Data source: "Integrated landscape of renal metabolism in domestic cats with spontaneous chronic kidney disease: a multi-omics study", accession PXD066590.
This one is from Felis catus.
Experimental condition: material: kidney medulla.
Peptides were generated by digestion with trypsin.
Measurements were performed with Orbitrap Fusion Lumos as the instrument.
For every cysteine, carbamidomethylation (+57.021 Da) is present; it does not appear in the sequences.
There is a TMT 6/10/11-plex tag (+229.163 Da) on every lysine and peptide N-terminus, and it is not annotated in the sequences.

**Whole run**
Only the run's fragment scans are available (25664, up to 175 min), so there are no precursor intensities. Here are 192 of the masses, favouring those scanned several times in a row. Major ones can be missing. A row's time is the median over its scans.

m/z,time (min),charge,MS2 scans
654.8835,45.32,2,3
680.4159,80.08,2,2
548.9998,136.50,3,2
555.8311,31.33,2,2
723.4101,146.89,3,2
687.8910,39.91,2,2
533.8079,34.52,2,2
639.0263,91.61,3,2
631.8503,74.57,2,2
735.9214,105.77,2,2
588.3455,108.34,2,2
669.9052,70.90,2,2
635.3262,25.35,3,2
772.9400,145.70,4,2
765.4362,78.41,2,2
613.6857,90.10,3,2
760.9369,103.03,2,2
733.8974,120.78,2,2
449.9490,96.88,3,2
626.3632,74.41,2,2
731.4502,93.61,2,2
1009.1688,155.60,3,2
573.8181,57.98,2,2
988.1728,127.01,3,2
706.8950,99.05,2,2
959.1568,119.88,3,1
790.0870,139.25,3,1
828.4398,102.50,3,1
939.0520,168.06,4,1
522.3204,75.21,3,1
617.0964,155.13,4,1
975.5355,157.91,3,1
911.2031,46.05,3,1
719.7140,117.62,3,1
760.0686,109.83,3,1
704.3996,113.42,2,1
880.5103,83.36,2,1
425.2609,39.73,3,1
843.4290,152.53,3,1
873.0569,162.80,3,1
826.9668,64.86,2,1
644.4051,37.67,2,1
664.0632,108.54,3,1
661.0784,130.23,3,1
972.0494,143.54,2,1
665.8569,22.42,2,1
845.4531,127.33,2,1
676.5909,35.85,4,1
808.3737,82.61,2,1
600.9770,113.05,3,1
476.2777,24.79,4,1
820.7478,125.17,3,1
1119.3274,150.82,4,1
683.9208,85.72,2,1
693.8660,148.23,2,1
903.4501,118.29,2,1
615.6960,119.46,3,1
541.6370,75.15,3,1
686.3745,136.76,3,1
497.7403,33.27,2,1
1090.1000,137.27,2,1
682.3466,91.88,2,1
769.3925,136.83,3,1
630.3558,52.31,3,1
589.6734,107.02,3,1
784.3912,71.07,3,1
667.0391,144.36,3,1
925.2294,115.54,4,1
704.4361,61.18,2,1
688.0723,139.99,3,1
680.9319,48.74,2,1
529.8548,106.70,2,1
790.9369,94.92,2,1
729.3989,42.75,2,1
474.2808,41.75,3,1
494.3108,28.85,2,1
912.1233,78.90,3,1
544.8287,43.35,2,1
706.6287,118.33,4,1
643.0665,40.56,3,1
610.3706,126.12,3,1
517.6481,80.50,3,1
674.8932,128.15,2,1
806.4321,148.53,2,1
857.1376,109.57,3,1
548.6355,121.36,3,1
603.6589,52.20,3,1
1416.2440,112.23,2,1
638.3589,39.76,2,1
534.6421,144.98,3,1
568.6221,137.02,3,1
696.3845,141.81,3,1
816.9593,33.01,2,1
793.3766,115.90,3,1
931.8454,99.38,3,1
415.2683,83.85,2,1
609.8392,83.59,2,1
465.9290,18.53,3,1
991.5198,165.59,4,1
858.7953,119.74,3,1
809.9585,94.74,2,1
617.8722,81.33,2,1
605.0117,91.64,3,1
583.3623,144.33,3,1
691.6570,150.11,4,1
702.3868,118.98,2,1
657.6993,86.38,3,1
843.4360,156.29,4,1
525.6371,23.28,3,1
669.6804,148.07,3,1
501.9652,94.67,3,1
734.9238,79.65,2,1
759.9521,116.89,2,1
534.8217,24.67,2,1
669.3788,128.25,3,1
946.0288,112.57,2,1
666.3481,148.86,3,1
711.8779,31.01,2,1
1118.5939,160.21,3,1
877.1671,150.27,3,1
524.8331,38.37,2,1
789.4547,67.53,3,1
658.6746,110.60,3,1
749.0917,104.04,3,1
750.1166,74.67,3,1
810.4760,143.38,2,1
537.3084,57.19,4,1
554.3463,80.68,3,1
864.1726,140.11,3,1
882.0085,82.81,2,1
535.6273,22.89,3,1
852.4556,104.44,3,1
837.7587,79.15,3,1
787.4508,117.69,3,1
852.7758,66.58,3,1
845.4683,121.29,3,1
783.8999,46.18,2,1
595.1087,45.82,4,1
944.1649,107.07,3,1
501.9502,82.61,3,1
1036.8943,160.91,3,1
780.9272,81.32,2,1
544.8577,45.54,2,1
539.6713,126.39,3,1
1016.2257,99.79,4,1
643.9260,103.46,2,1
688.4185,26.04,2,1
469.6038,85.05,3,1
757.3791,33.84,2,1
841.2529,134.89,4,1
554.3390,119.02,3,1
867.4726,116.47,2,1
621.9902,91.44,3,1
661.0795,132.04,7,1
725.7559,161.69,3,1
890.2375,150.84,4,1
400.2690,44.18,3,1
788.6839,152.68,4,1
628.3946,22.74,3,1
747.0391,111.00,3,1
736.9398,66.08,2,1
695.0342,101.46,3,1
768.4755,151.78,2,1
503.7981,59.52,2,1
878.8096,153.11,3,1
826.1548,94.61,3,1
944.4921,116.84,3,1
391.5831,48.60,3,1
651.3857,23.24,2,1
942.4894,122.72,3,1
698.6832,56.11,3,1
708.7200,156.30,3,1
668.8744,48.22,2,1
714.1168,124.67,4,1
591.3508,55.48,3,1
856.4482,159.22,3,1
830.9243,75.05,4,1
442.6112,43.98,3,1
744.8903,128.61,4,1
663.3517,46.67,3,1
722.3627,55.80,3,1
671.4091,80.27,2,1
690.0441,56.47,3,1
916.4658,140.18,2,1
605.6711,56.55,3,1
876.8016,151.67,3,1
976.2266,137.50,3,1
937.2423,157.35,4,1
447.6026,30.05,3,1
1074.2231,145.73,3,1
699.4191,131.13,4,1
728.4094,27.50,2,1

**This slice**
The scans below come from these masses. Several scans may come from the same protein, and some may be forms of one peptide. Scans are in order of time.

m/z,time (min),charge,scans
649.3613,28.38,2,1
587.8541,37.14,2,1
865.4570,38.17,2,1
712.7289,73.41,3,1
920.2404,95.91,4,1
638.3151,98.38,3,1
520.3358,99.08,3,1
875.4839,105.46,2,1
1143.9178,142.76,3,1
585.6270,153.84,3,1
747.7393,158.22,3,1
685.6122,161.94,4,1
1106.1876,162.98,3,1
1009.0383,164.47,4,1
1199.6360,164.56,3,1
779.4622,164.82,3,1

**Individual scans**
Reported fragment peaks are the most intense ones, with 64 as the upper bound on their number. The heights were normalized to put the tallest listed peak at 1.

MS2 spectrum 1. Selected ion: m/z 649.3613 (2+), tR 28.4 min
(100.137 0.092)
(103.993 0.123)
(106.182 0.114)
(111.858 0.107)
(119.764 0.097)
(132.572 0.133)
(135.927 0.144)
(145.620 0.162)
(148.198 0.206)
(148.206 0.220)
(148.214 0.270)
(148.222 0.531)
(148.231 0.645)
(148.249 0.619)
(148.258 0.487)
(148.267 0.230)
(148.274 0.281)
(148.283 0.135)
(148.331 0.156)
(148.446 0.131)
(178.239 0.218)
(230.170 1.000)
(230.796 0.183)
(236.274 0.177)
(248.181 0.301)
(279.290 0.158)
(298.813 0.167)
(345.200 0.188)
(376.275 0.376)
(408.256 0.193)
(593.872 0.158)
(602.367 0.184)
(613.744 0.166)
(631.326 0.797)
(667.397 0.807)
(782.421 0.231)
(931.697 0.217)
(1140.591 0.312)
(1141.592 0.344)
ID: ANTDYQK
Posterior probability: 0.90
Source protein: Odontogenic ameloblast-associated protein (ODAM, A0ABI7Y5R4)
Fragment assignments: 230.17 is tag ion | 667.40 is y3 | 631.33 is b4 | 376.28 is y1 | 782.42 is y4

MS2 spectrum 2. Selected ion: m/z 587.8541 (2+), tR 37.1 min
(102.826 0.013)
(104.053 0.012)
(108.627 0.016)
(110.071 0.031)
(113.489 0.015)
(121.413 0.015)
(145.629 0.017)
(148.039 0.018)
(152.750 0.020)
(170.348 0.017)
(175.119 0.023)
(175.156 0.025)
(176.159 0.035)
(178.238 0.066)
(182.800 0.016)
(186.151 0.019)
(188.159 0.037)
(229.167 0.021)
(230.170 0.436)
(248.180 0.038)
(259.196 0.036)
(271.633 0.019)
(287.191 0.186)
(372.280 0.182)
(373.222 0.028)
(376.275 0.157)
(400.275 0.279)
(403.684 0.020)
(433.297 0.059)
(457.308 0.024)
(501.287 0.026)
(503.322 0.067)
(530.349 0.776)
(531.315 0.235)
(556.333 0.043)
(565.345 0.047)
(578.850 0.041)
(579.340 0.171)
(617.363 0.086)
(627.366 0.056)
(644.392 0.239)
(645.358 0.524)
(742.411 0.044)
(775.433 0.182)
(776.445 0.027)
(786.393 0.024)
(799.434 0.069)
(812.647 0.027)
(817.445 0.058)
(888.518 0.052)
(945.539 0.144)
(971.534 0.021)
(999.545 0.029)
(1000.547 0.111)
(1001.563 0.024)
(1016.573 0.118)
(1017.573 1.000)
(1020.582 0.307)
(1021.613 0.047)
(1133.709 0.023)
ID: GLMNPGK
Posterior probability: 0.99
Source protein: D-lactate dehydrogenase (cytochrome) (LDHD, A0ABI7W2A6)
Fragment assignments: 530.35 is y3 | 645.36 is b4 | 230.17 is tag ion | 400.28 is b2 | 644.39 is y4 | 531.32 is b3 | 287.19 is b1 | 775.43 is y5 | 372.28 is a2 | 579.34 is precursor-17^2+ | 376.28 is y1 | 617.36 is a4 | 799.43 is b6 | 503.32 is a3 | 433.30 is y2 | 627.37 is y4-17 | 888.52 is y6 | 742.41 is b5 | 578.85 is precursor-18^2+ | 259.20 is a1 | 104.05 is imm. M

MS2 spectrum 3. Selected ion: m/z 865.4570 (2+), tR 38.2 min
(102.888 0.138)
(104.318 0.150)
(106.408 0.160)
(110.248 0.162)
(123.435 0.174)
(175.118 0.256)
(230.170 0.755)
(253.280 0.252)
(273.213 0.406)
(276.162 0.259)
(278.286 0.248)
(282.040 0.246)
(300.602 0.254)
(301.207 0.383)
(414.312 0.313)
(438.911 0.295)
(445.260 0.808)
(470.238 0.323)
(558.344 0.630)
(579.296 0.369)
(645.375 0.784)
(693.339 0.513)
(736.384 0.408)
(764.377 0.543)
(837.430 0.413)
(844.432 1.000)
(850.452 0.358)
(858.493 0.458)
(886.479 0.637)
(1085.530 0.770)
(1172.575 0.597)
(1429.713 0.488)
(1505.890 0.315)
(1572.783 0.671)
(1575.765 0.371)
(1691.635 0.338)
ID: AGSISPGSPPYPQSR
Posterior probability: 0.90
Source protein: Tensin 2 (TNS2, A0ABI8AMF4)
Fragment assignments: 844.43 is y7 | 445.26 is b3 | 645.38 is b5 | 1085.53 is y10 | 230.17 is tag ion | 886.48 is b8 | 558.34 is b4 | 1172.58 is y11 | 1429.71 is y14 | 273.21 is a1 | 301.21 is b1 | 470.24 is y4-17 | 175.12 is y1

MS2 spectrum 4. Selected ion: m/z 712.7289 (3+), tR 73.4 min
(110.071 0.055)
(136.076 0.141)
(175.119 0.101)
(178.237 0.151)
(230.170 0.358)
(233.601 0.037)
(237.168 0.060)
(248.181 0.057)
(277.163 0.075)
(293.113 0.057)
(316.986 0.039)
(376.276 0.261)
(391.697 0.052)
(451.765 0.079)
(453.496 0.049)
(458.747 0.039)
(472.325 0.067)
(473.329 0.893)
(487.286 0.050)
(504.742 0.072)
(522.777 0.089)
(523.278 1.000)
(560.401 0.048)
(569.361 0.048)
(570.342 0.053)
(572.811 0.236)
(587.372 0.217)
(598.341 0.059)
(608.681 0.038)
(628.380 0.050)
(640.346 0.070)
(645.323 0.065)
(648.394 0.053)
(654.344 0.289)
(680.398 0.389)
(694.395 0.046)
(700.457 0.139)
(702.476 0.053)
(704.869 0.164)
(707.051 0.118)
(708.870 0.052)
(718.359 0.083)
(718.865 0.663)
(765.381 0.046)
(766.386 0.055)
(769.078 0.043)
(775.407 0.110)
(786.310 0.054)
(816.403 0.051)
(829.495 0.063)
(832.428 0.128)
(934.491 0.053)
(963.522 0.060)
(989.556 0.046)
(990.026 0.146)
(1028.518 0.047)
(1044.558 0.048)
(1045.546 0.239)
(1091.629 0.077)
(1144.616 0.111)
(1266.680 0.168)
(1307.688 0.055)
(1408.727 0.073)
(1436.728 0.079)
ID: DRTQSLDVYELNPK
Posterior probability: 0.99
Source protein: Acid ceramidase (ASAH1, A0ABI7WUS1)
Fragment assignments: 523.28 is b7^2+ | 473.33 is y2 | 718.87 is b10^2+ | 230.17 is tag ion | 654.34 is b9^2+ | 376.28 is y1 | 1045.55 is b7 | 572.81 is b8^2+ | 587.37 is y3 | 136.08 is imm. Y | 700.46 is y4 | 832.43 is b12^2+ | 707.05 is precursor-17^3+ | 1144.62 is b8 | 775.41 is b11^2+ | 1436.73 is b10 | 1091.63 is y7 | 1408.73 is a10 | 829.50 is y5 | 237.17 is y2^2+ | 293.11 is internal YE | 1307.69 is b9 | 570.34 is y3-17 | 569.36 is y3-18 | 1028.52 is b7-17

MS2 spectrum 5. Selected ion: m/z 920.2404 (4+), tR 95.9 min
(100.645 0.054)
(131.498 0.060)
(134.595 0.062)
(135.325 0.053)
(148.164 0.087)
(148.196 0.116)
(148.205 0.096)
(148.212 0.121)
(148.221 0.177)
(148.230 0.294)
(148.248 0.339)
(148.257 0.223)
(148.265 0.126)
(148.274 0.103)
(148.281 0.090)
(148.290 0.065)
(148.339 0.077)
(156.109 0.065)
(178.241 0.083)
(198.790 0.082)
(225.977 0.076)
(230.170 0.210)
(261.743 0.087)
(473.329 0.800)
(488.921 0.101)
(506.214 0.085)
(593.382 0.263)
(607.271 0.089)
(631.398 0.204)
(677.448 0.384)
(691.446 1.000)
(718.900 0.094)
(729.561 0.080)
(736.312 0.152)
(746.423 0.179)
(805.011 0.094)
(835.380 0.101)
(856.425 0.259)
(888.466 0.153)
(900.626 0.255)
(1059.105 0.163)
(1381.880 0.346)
ID: SILKPSTPVPPPEGEEVGEGSEEQDGTPK
Posterior probability: 0.90
Source protein: Tight junction protein 2 (TJP2, A0ABI7ZKL8)
Fragment assignments: 691.45 is b9^2+ | 473.33 is y2 | 1381.88 is b9 | 593.38 is b7^2+ | 900.63 is b4 | 230.17 is tag ion | 631.40 is y4 | 746.42 is y5 | 1059.11 is b16^2+ | 607.27 is internal PPPEGE

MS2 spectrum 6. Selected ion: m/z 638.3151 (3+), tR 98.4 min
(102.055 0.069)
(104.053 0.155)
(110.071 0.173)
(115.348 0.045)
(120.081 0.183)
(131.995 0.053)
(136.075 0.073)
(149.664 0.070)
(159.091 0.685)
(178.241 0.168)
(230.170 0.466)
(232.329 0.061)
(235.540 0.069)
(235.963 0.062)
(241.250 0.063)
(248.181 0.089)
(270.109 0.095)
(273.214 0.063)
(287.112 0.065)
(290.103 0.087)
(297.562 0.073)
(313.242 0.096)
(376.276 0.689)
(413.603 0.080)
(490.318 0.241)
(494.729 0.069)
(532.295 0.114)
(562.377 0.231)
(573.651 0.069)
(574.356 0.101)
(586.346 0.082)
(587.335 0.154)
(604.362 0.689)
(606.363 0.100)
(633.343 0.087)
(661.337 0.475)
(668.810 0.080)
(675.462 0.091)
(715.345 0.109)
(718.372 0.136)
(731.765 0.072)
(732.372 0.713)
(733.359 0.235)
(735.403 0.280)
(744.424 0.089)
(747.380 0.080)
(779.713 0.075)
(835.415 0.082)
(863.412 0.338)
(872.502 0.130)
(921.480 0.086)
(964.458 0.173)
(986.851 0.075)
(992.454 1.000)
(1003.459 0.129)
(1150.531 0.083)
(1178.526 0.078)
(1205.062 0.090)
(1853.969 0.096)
ID: STNEAMEWMNNK
Posterior probability: 0.99
Source protein: Heat shock 70 kDa protein 4 (HSPA4, A0ABI7ZTF3)
Fragment assignments: 992.45 is b7 | 732.37 is b5 | 376.28 is y1 | 604.36 is y3 | 159.09 is imm. W | 661.34 is b4 | 230.17 is tag ion | 863.41 is b6 | 735.40 is y4 | 490.32 is y2 | 964.46 is a7 | 104.05 is imm. M | 587.34 is y3-17 | 718.37 is y4-17 | 532.30 is b3 | 715.35 is b5-17 | 633.34 is a4 | 921.48 is y5 | 586.35 is y3-18 | 835.42 is a6 | 1178.53 is b8 | 102.06 is imm. E

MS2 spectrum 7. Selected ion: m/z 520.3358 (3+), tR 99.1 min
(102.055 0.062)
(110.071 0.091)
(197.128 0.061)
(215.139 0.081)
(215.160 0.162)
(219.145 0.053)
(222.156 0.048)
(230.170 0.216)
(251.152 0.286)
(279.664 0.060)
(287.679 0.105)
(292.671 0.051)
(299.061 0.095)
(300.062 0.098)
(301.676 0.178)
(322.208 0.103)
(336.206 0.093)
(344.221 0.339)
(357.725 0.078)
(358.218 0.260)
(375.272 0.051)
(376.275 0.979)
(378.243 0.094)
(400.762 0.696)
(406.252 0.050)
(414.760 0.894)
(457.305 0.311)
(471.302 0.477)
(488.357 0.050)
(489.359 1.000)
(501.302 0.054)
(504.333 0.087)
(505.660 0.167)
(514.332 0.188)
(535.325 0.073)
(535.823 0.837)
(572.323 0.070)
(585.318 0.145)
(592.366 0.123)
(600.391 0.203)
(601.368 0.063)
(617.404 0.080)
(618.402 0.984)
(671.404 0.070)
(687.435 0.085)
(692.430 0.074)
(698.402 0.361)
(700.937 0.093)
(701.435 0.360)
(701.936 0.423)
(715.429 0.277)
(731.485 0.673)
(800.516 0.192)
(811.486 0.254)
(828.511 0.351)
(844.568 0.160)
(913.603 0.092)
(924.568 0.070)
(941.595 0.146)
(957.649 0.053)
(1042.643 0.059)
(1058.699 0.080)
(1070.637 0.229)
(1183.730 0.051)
ID: DRITIIELK
Posterior probability: 0.75
Fragment assignments: 489.36 is y2 | 618.40 is y3 | 376.28 is y1 | 414.76 is b5^2+ | 535.82 is b7^2+ | 731.49 is y4 | 471.30 is b6^2+ | 698.40 is b4-17 | 828.51 is b5 | 251.15 is b2^2+ | 715.43 is b4 | 358.22 is b4^2+ | 811.49 is b5-17 | 1070.64 is b7 | 230.17 is tag ion | 600.39 is y3-18 | 800.52 is a5 | 514.33 is precursor-18^3+ | 844.57 is y5 | 941.60 is b6 | 592.37 is b8^2+ | 913.60 is a6 | 687.44 is a4 | 215.14 is internal IT | 1058.70 is y7 | 924.57 is b6-17 | 102.06 is imm. E | 197.13 is internal IT-18 | 1042.64 is a7 | 501.30 is b2 | 1183.73 is b8

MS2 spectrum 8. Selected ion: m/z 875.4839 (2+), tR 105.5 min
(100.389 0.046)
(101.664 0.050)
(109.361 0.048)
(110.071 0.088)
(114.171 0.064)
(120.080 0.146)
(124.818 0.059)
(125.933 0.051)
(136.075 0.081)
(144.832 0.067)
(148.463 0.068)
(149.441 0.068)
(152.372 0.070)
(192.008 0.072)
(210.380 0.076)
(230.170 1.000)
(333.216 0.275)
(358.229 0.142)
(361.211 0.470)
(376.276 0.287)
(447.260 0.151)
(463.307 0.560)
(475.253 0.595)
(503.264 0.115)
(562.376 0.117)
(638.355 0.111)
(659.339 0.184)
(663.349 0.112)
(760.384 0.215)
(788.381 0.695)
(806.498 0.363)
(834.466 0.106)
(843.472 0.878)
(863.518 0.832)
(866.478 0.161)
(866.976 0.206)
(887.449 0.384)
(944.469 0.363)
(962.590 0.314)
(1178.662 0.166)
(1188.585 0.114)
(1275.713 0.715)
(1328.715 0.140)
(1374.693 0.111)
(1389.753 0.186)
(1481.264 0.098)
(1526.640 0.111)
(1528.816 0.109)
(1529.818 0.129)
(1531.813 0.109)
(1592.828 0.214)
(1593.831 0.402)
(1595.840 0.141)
ID: MNPSEVGPFVSK
Posterior probability: 0.99
Source protein: AU RNA binding methylglutaconyl-CoA hydratase (AUH, A0ABI7WX74)
Fragment assignments: 230.17 is tag ion | 863.52 is y6 | 1275.71 is y10 | 788.38 is b5 | 475.25 is b2 | 463.31 is y2 | 361.21 is b1 | 887.45 is b6 | 944.47 is b7 | 806.50 is y5 | 962.59 is y7 | 376.28 is y1 | 333.22 is a1 | 760.38 is a5 | 866.98 is precursor-17^2+ | 1389.75 is y11 | 659.34 is b4 | 1178.66 is y9 | 866.48 is precursor-18^2+ | 447.26 is a2 | 120.08 is imm. F | 562.38 is y3 | 1188.59 is b9 | 1374.69 is b11 | 638.36 is y10^2+

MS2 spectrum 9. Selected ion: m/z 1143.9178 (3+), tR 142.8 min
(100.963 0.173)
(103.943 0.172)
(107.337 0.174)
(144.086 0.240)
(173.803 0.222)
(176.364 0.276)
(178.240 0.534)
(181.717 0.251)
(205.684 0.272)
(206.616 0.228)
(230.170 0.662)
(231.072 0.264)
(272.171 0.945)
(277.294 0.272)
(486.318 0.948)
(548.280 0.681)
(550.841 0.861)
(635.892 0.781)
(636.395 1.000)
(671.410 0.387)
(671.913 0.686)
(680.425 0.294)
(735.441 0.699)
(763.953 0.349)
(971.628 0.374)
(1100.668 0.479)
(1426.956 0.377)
ID: KVAVDELGAQGCTVTVSDLYAMDFEPR
Posterior probability: 0.90
Source protein: N-ribosyldihydronicotinamide:quinone dehydrogenase 2 (NQO2, A0ABI7XSZ0)
Fragment assignments: 636.40 is b8^2+ 13C | 486.32 is b5^2+ | 272.17 is y2 | 550.84 is b6^2+ | 635.89 is b8^2+ | 735.44 is b10^2+ | 548.28 is y4 | 230.17 is tag ion | 1100.67 is b6 | 671.41 is b9^2+ | 971.63 is b5 | 763.95 is b11^2+

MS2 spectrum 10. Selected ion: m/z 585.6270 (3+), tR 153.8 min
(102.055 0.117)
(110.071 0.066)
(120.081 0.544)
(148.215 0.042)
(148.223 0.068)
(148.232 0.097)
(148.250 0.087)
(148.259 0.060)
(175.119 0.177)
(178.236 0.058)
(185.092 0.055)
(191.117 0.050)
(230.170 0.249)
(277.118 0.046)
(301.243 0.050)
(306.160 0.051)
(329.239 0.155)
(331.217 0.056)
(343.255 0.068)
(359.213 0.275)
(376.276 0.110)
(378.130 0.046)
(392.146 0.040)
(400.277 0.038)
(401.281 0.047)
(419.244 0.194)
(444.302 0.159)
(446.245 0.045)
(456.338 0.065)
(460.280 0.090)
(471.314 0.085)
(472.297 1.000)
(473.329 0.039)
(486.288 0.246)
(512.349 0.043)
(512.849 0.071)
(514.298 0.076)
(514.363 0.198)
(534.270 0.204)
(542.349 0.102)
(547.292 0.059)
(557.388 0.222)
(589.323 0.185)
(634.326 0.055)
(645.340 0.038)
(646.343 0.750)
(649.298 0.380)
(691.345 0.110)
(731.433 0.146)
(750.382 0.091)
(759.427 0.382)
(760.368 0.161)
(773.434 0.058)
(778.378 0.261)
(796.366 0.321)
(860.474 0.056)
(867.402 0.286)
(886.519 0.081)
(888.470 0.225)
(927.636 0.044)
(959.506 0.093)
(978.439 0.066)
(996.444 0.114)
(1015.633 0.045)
ID: VMEGLEAFDDLMR
Posterior probability: 0.99
Source protein: Prostaglandin E synthase 2 (PTGES2, A0ABI7YMA4)
Fragment assignments: 646.34 is b4 | 120.08 is imm. F | 759.43 is b5 | 649.30 is y5 | 796.37 is y6 | 867.40 is y7 | 230.17 is tag ion | 888.47 is b6 | 534.27 is y4 | 419.24 is y3 | 589.32 is b3 | 175.12 is y1 | 329.24 is b1 | 731.43 is a5 | 102.06 is imm. E | 996.44 is y8 | 959.51 is b7 | 460.28 is b2 | 978.44 is y8-18 | 860.47 is a6 | 306.16 is y2 | 301.24 is a1 | 378.13 is internal FDD

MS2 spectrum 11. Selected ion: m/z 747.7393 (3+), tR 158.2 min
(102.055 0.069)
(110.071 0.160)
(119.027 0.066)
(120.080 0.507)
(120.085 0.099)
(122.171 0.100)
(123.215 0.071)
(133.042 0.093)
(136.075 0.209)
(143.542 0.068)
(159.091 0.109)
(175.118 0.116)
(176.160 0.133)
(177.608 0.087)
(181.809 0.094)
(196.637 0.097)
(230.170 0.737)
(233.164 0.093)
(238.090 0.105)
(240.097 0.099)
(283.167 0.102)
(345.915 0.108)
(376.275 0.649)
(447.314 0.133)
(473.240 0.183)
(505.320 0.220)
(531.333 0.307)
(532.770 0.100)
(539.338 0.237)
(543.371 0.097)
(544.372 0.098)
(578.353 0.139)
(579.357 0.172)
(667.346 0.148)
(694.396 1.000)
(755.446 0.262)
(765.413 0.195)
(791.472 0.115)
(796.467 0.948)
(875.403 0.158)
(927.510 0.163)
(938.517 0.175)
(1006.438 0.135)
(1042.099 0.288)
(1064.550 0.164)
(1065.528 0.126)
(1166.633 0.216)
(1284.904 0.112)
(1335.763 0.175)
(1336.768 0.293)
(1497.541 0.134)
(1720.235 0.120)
ID: no peptide assigned

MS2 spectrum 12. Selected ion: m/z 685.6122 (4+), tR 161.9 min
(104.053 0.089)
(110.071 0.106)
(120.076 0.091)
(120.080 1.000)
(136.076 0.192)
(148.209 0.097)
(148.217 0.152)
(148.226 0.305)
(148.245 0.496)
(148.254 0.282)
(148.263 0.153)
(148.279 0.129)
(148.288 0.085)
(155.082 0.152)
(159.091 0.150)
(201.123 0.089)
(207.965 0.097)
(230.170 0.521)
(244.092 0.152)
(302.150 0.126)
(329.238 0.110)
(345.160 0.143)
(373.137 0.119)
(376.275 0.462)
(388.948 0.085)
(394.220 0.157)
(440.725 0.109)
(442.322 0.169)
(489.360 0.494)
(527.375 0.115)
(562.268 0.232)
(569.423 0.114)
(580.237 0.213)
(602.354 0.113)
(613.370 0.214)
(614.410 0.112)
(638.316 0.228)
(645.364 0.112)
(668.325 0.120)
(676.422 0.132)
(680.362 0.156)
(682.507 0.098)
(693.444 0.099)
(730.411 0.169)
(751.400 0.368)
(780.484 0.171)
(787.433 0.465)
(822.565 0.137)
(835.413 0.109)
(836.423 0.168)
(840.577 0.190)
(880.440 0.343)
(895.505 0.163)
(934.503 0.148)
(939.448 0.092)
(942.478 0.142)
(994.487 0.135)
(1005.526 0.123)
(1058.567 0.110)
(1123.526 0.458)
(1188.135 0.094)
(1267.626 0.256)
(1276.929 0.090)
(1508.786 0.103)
ID: VLCQGFAFDIPGFYDSGFLK
Posterior probability: 0.99
Source protein: N-ribosyldihydronicotinamide:quinone dehydrogenase 2 (NQO2, A0ABI7XSZ0)
Fragment assignments: 120.08 is imm. F | 230.17 is tag ion | 489.36 is y2 | 787.43 is b5 | 376.28 is y1 | 1267.63 is b9 | 580.24 is internal PGFYD | 136.08 is imm. Y | 780.48 is y5 | 442.32 is b2 | 730.41 is b4 | 895.51 is y6 | 680.36 is y10^2+ | 934.50 is b6 | 676.42 is y4-17 | 302.15 is internal PGF | 1005.53 is b7 | 602.35 is b3 | 329.24 is b1 | 1058.57 is y7 | 693.44 is y4

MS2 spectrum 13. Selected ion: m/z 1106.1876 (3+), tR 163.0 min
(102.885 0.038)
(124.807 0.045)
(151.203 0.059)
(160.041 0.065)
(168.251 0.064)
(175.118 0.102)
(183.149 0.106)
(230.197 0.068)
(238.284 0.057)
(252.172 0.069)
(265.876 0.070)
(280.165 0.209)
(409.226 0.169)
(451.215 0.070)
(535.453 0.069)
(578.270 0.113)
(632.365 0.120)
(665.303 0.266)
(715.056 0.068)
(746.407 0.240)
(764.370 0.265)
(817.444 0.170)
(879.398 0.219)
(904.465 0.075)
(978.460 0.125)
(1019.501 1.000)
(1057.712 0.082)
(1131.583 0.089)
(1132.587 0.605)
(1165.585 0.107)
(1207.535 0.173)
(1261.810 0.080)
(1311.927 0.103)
ID: LMSANASDLPLSIECFMNDVDVSGTMNR
Posterior probability: 0.90
Source protein: Heat shock 70 kDa protein 4 (HSPA4, A0ABI7ZTF3)
Fragment assignments: 1019.50 is b8 | 1132.59 is b9 | 665.30 is y6 | 764.37 is y7 | 746.41 is b5 | 879.40 is y8 | 1207.54 is y11 | 817.44 is b6 | 978.46 is y9 | 632.37 is b4 | 578.27 is y5 | 175.12 is y1 | 904.47 is b7

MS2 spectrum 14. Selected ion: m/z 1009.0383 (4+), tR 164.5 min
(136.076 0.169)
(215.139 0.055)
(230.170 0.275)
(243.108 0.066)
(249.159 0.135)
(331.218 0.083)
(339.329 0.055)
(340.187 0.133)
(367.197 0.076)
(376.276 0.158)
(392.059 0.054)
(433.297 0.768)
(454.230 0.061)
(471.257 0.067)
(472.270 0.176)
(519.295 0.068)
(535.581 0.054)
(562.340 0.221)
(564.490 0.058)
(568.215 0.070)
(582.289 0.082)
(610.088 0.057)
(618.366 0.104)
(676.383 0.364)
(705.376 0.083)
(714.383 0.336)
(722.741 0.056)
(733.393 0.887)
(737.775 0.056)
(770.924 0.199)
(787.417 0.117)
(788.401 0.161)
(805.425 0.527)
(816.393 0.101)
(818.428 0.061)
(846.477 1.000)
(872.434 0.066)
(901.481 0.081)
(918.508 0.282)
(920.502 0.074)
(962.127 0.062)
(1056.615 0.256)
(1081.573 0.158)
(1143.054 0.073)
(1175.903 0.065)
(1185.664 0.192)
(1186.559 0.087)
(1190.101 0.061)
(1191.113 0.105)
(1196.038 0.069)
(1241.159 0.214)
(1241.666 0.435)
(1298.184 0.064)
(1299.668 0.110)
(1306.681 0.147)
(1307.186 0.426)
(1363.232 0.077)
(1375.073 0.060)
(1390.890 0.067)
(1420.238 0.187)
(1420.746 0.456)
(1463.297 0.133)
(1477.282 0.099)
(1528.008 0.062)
ID: TSTVDLPIENQLLWQIDREMLNLYIENEGK
Posterior probability: 0.99
Source protein: Heat shock 70 kDa protein 4 (HSPA4, A0ABI7ZTF3)
Fragment assignments: 846.48 is b6 | 733.39 is b5 | 433.30 is y2 | 805.43 is y5 | 1420.75 is b22^2+ 13C | 1241.67 is b19^2+ 13C | 1307.19 is b20^2+ 13C | 676.38 is y4 | 918.51 is y6 | 230.17 is tag ion | 1056.62 is b8 | 562.34 is y3 | 1241.16 is b19^2+ | 1185.66 is b9 | 1420.24 is b22^2+ | 136.08 is imm. Y | 788.40 is y5-17 | 376.28 is y1 | 1081.57 is y7 | 1306.68 is b20^2+ | 340.19 is internal PIE | 787.42 is y5-18 | 618.37 is b4 | 331.22 is b1 | 582.29 is internal PIENQ | 901.48 is y6-17 | 1363.23 is b21^2+ | 519.30 is b3 | 243.11 is internal NQ | 454.23 is internal PIEN

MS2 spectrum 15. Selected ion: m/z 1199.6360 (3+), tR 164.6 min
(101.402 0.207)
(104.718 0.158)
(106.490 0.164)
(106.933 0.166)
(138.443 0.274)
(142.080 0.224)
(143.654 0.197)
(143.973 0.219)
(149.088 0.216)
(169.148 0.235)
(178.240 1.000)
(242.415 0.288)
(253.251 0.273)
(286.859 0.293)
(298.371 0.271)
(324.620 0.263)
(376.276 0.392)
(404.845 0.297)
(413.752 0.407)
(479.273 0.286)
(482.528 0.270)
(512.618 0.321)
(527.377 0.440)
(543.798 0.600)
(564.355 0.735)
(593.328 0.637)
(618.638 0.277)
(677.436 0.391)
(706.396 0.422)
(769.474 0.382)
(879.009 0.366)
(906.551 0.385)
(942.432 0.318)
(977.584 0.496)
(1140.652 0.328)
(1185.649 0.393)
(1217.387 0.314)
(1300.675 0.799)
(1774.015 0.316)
ID: LAINQGMEVDLVTGLAIEEACYAQTISTK
Posterior probability: 0.90
Source protein: AU RNA binding methylglutaconyl-CoA hydratase (AUH, A0ABI7WX74)
Fragment assignments: 1300.68 is b10 | 564.36 is y3 | 977.58 is y7 | 527.38 is b3 | 1185.65 is b9 | 376.28 is y1 | 677.44 is y4 | 906.55 is y6 | 769.47 is b5 | 1140.65 is y8

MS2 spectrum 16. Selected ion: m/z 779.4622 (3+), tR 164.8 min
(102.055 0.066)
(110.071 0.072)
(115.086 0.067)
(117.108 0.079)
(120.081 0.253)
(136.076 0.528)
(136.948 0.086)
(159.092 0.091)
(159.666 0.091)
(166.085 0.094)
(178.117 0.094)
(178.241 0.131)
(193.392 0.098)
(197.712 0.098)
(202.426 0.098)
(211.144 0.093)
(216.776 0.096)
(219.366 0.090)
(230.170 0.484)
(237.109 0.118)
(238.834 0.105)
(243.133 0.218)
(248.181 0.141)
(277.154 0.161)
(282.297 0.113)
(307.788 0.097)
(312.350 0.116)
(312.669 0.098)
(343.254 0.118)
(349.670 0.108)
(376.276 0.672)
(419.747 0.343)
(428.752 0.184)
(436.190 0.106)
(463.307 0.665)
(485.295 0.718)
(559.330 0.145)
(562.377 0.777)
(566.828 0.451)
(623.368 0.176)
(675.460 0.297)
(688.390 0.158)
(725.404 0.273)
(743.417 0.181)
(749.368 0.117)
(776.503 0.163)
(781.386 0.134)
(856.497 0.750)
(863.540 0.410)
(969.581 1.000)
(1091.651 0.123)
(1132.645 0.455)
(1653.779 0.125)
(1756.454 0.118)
ID: LTDPSLLYLEVSTLVSK
Posterior probability: 0.99
Source protein: Exocyst complex component 3 (EXOC3, A0ABI7VQD9)
Fragment assignments: 969.58 is b7 | 562.38 is y3 | 856.50 is b6 | 376.28 is y1 | 463.31 is y2 | 136.08 is imm. Y | 230.17 is tag ion | 1132.65 is b8 | 863.54 is y6 | 675.46 is y4 | 725.40 is b5-18 | 243.13 is internal LE | 743.42 is b5 | 776.50 is y5 | 277.15 is internal LY | 559.33 is b3 | 1091.65 is y8 | 343.25 is b1 | 102.06 is imm. E

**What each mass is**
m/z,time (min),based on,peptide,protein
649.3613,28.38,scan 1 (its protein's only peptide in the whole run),ANTDYQK,ODAM (rests on one peptide)
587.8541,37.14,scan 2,GLMNPGK,LDHD
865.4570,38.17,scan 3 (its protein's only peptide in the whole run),AGSISPGSPPYPQSR,TNS2 (rests on one peptide)
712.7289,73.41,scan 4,DRTQSLDVYELNPK,ASAH1
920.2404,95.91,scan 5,SILKPSTPVPPPEGEEVGEGSEEQDGTPK,TJP2
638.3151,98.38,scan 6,STNEAMEWMNNK,HSPA4
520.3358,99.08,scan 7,DRITIIELK (uncertain),-
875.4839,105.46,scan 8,MNPSEVGPFVSK,AUH
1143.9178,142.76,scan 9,KVAVDELGAQGCTVTVSDLYAMDFEPR,NQO2
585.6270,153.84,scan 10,VMEGLEAFDDLMR,PTGES2
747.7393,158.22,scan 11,unassigned,-
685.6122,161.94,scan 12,VLCQGFAFDIPGFYDSGFLK,NQO2
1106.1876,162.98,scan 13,LMSANASDLPLSIECFMNDVDVSGTMNR,HSPA4
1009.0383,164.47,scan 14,TSTVDLPIENQLLWQIDREMLNLYIENEGK,HSPA4
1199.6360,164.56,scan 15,LAINQGMEVDLVTGLAIEEACYAQTISTK,AUH
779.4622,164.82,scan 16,LTDPSLLYLEVSTLVSK,EXOC3

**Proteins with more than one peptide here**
- Scans 6, 13 and 14: 3 peptides of Heat shock 70 kDa protein 4 (HSPA4, A0ABI7ZTF3). These scans cover residues 294-321, 592-621 and 755-766 of its 858 residues.
- Scans 8 and 15: 2 peptides of AU RNA binding methylglutaconyl-CoA hydratase (AUH, A0ABI7WX74). These scans cover residues 149-160 and 291-319 of its 339 residues.
- Scans 9 and 12: 2 peptides of N-ribosyldihydronicotinamide:quinone dehydrogenase 2 (NQO2, A0ABI7XSZ0). These scans cover residues 24-50 and 120-139 of its 231 residues.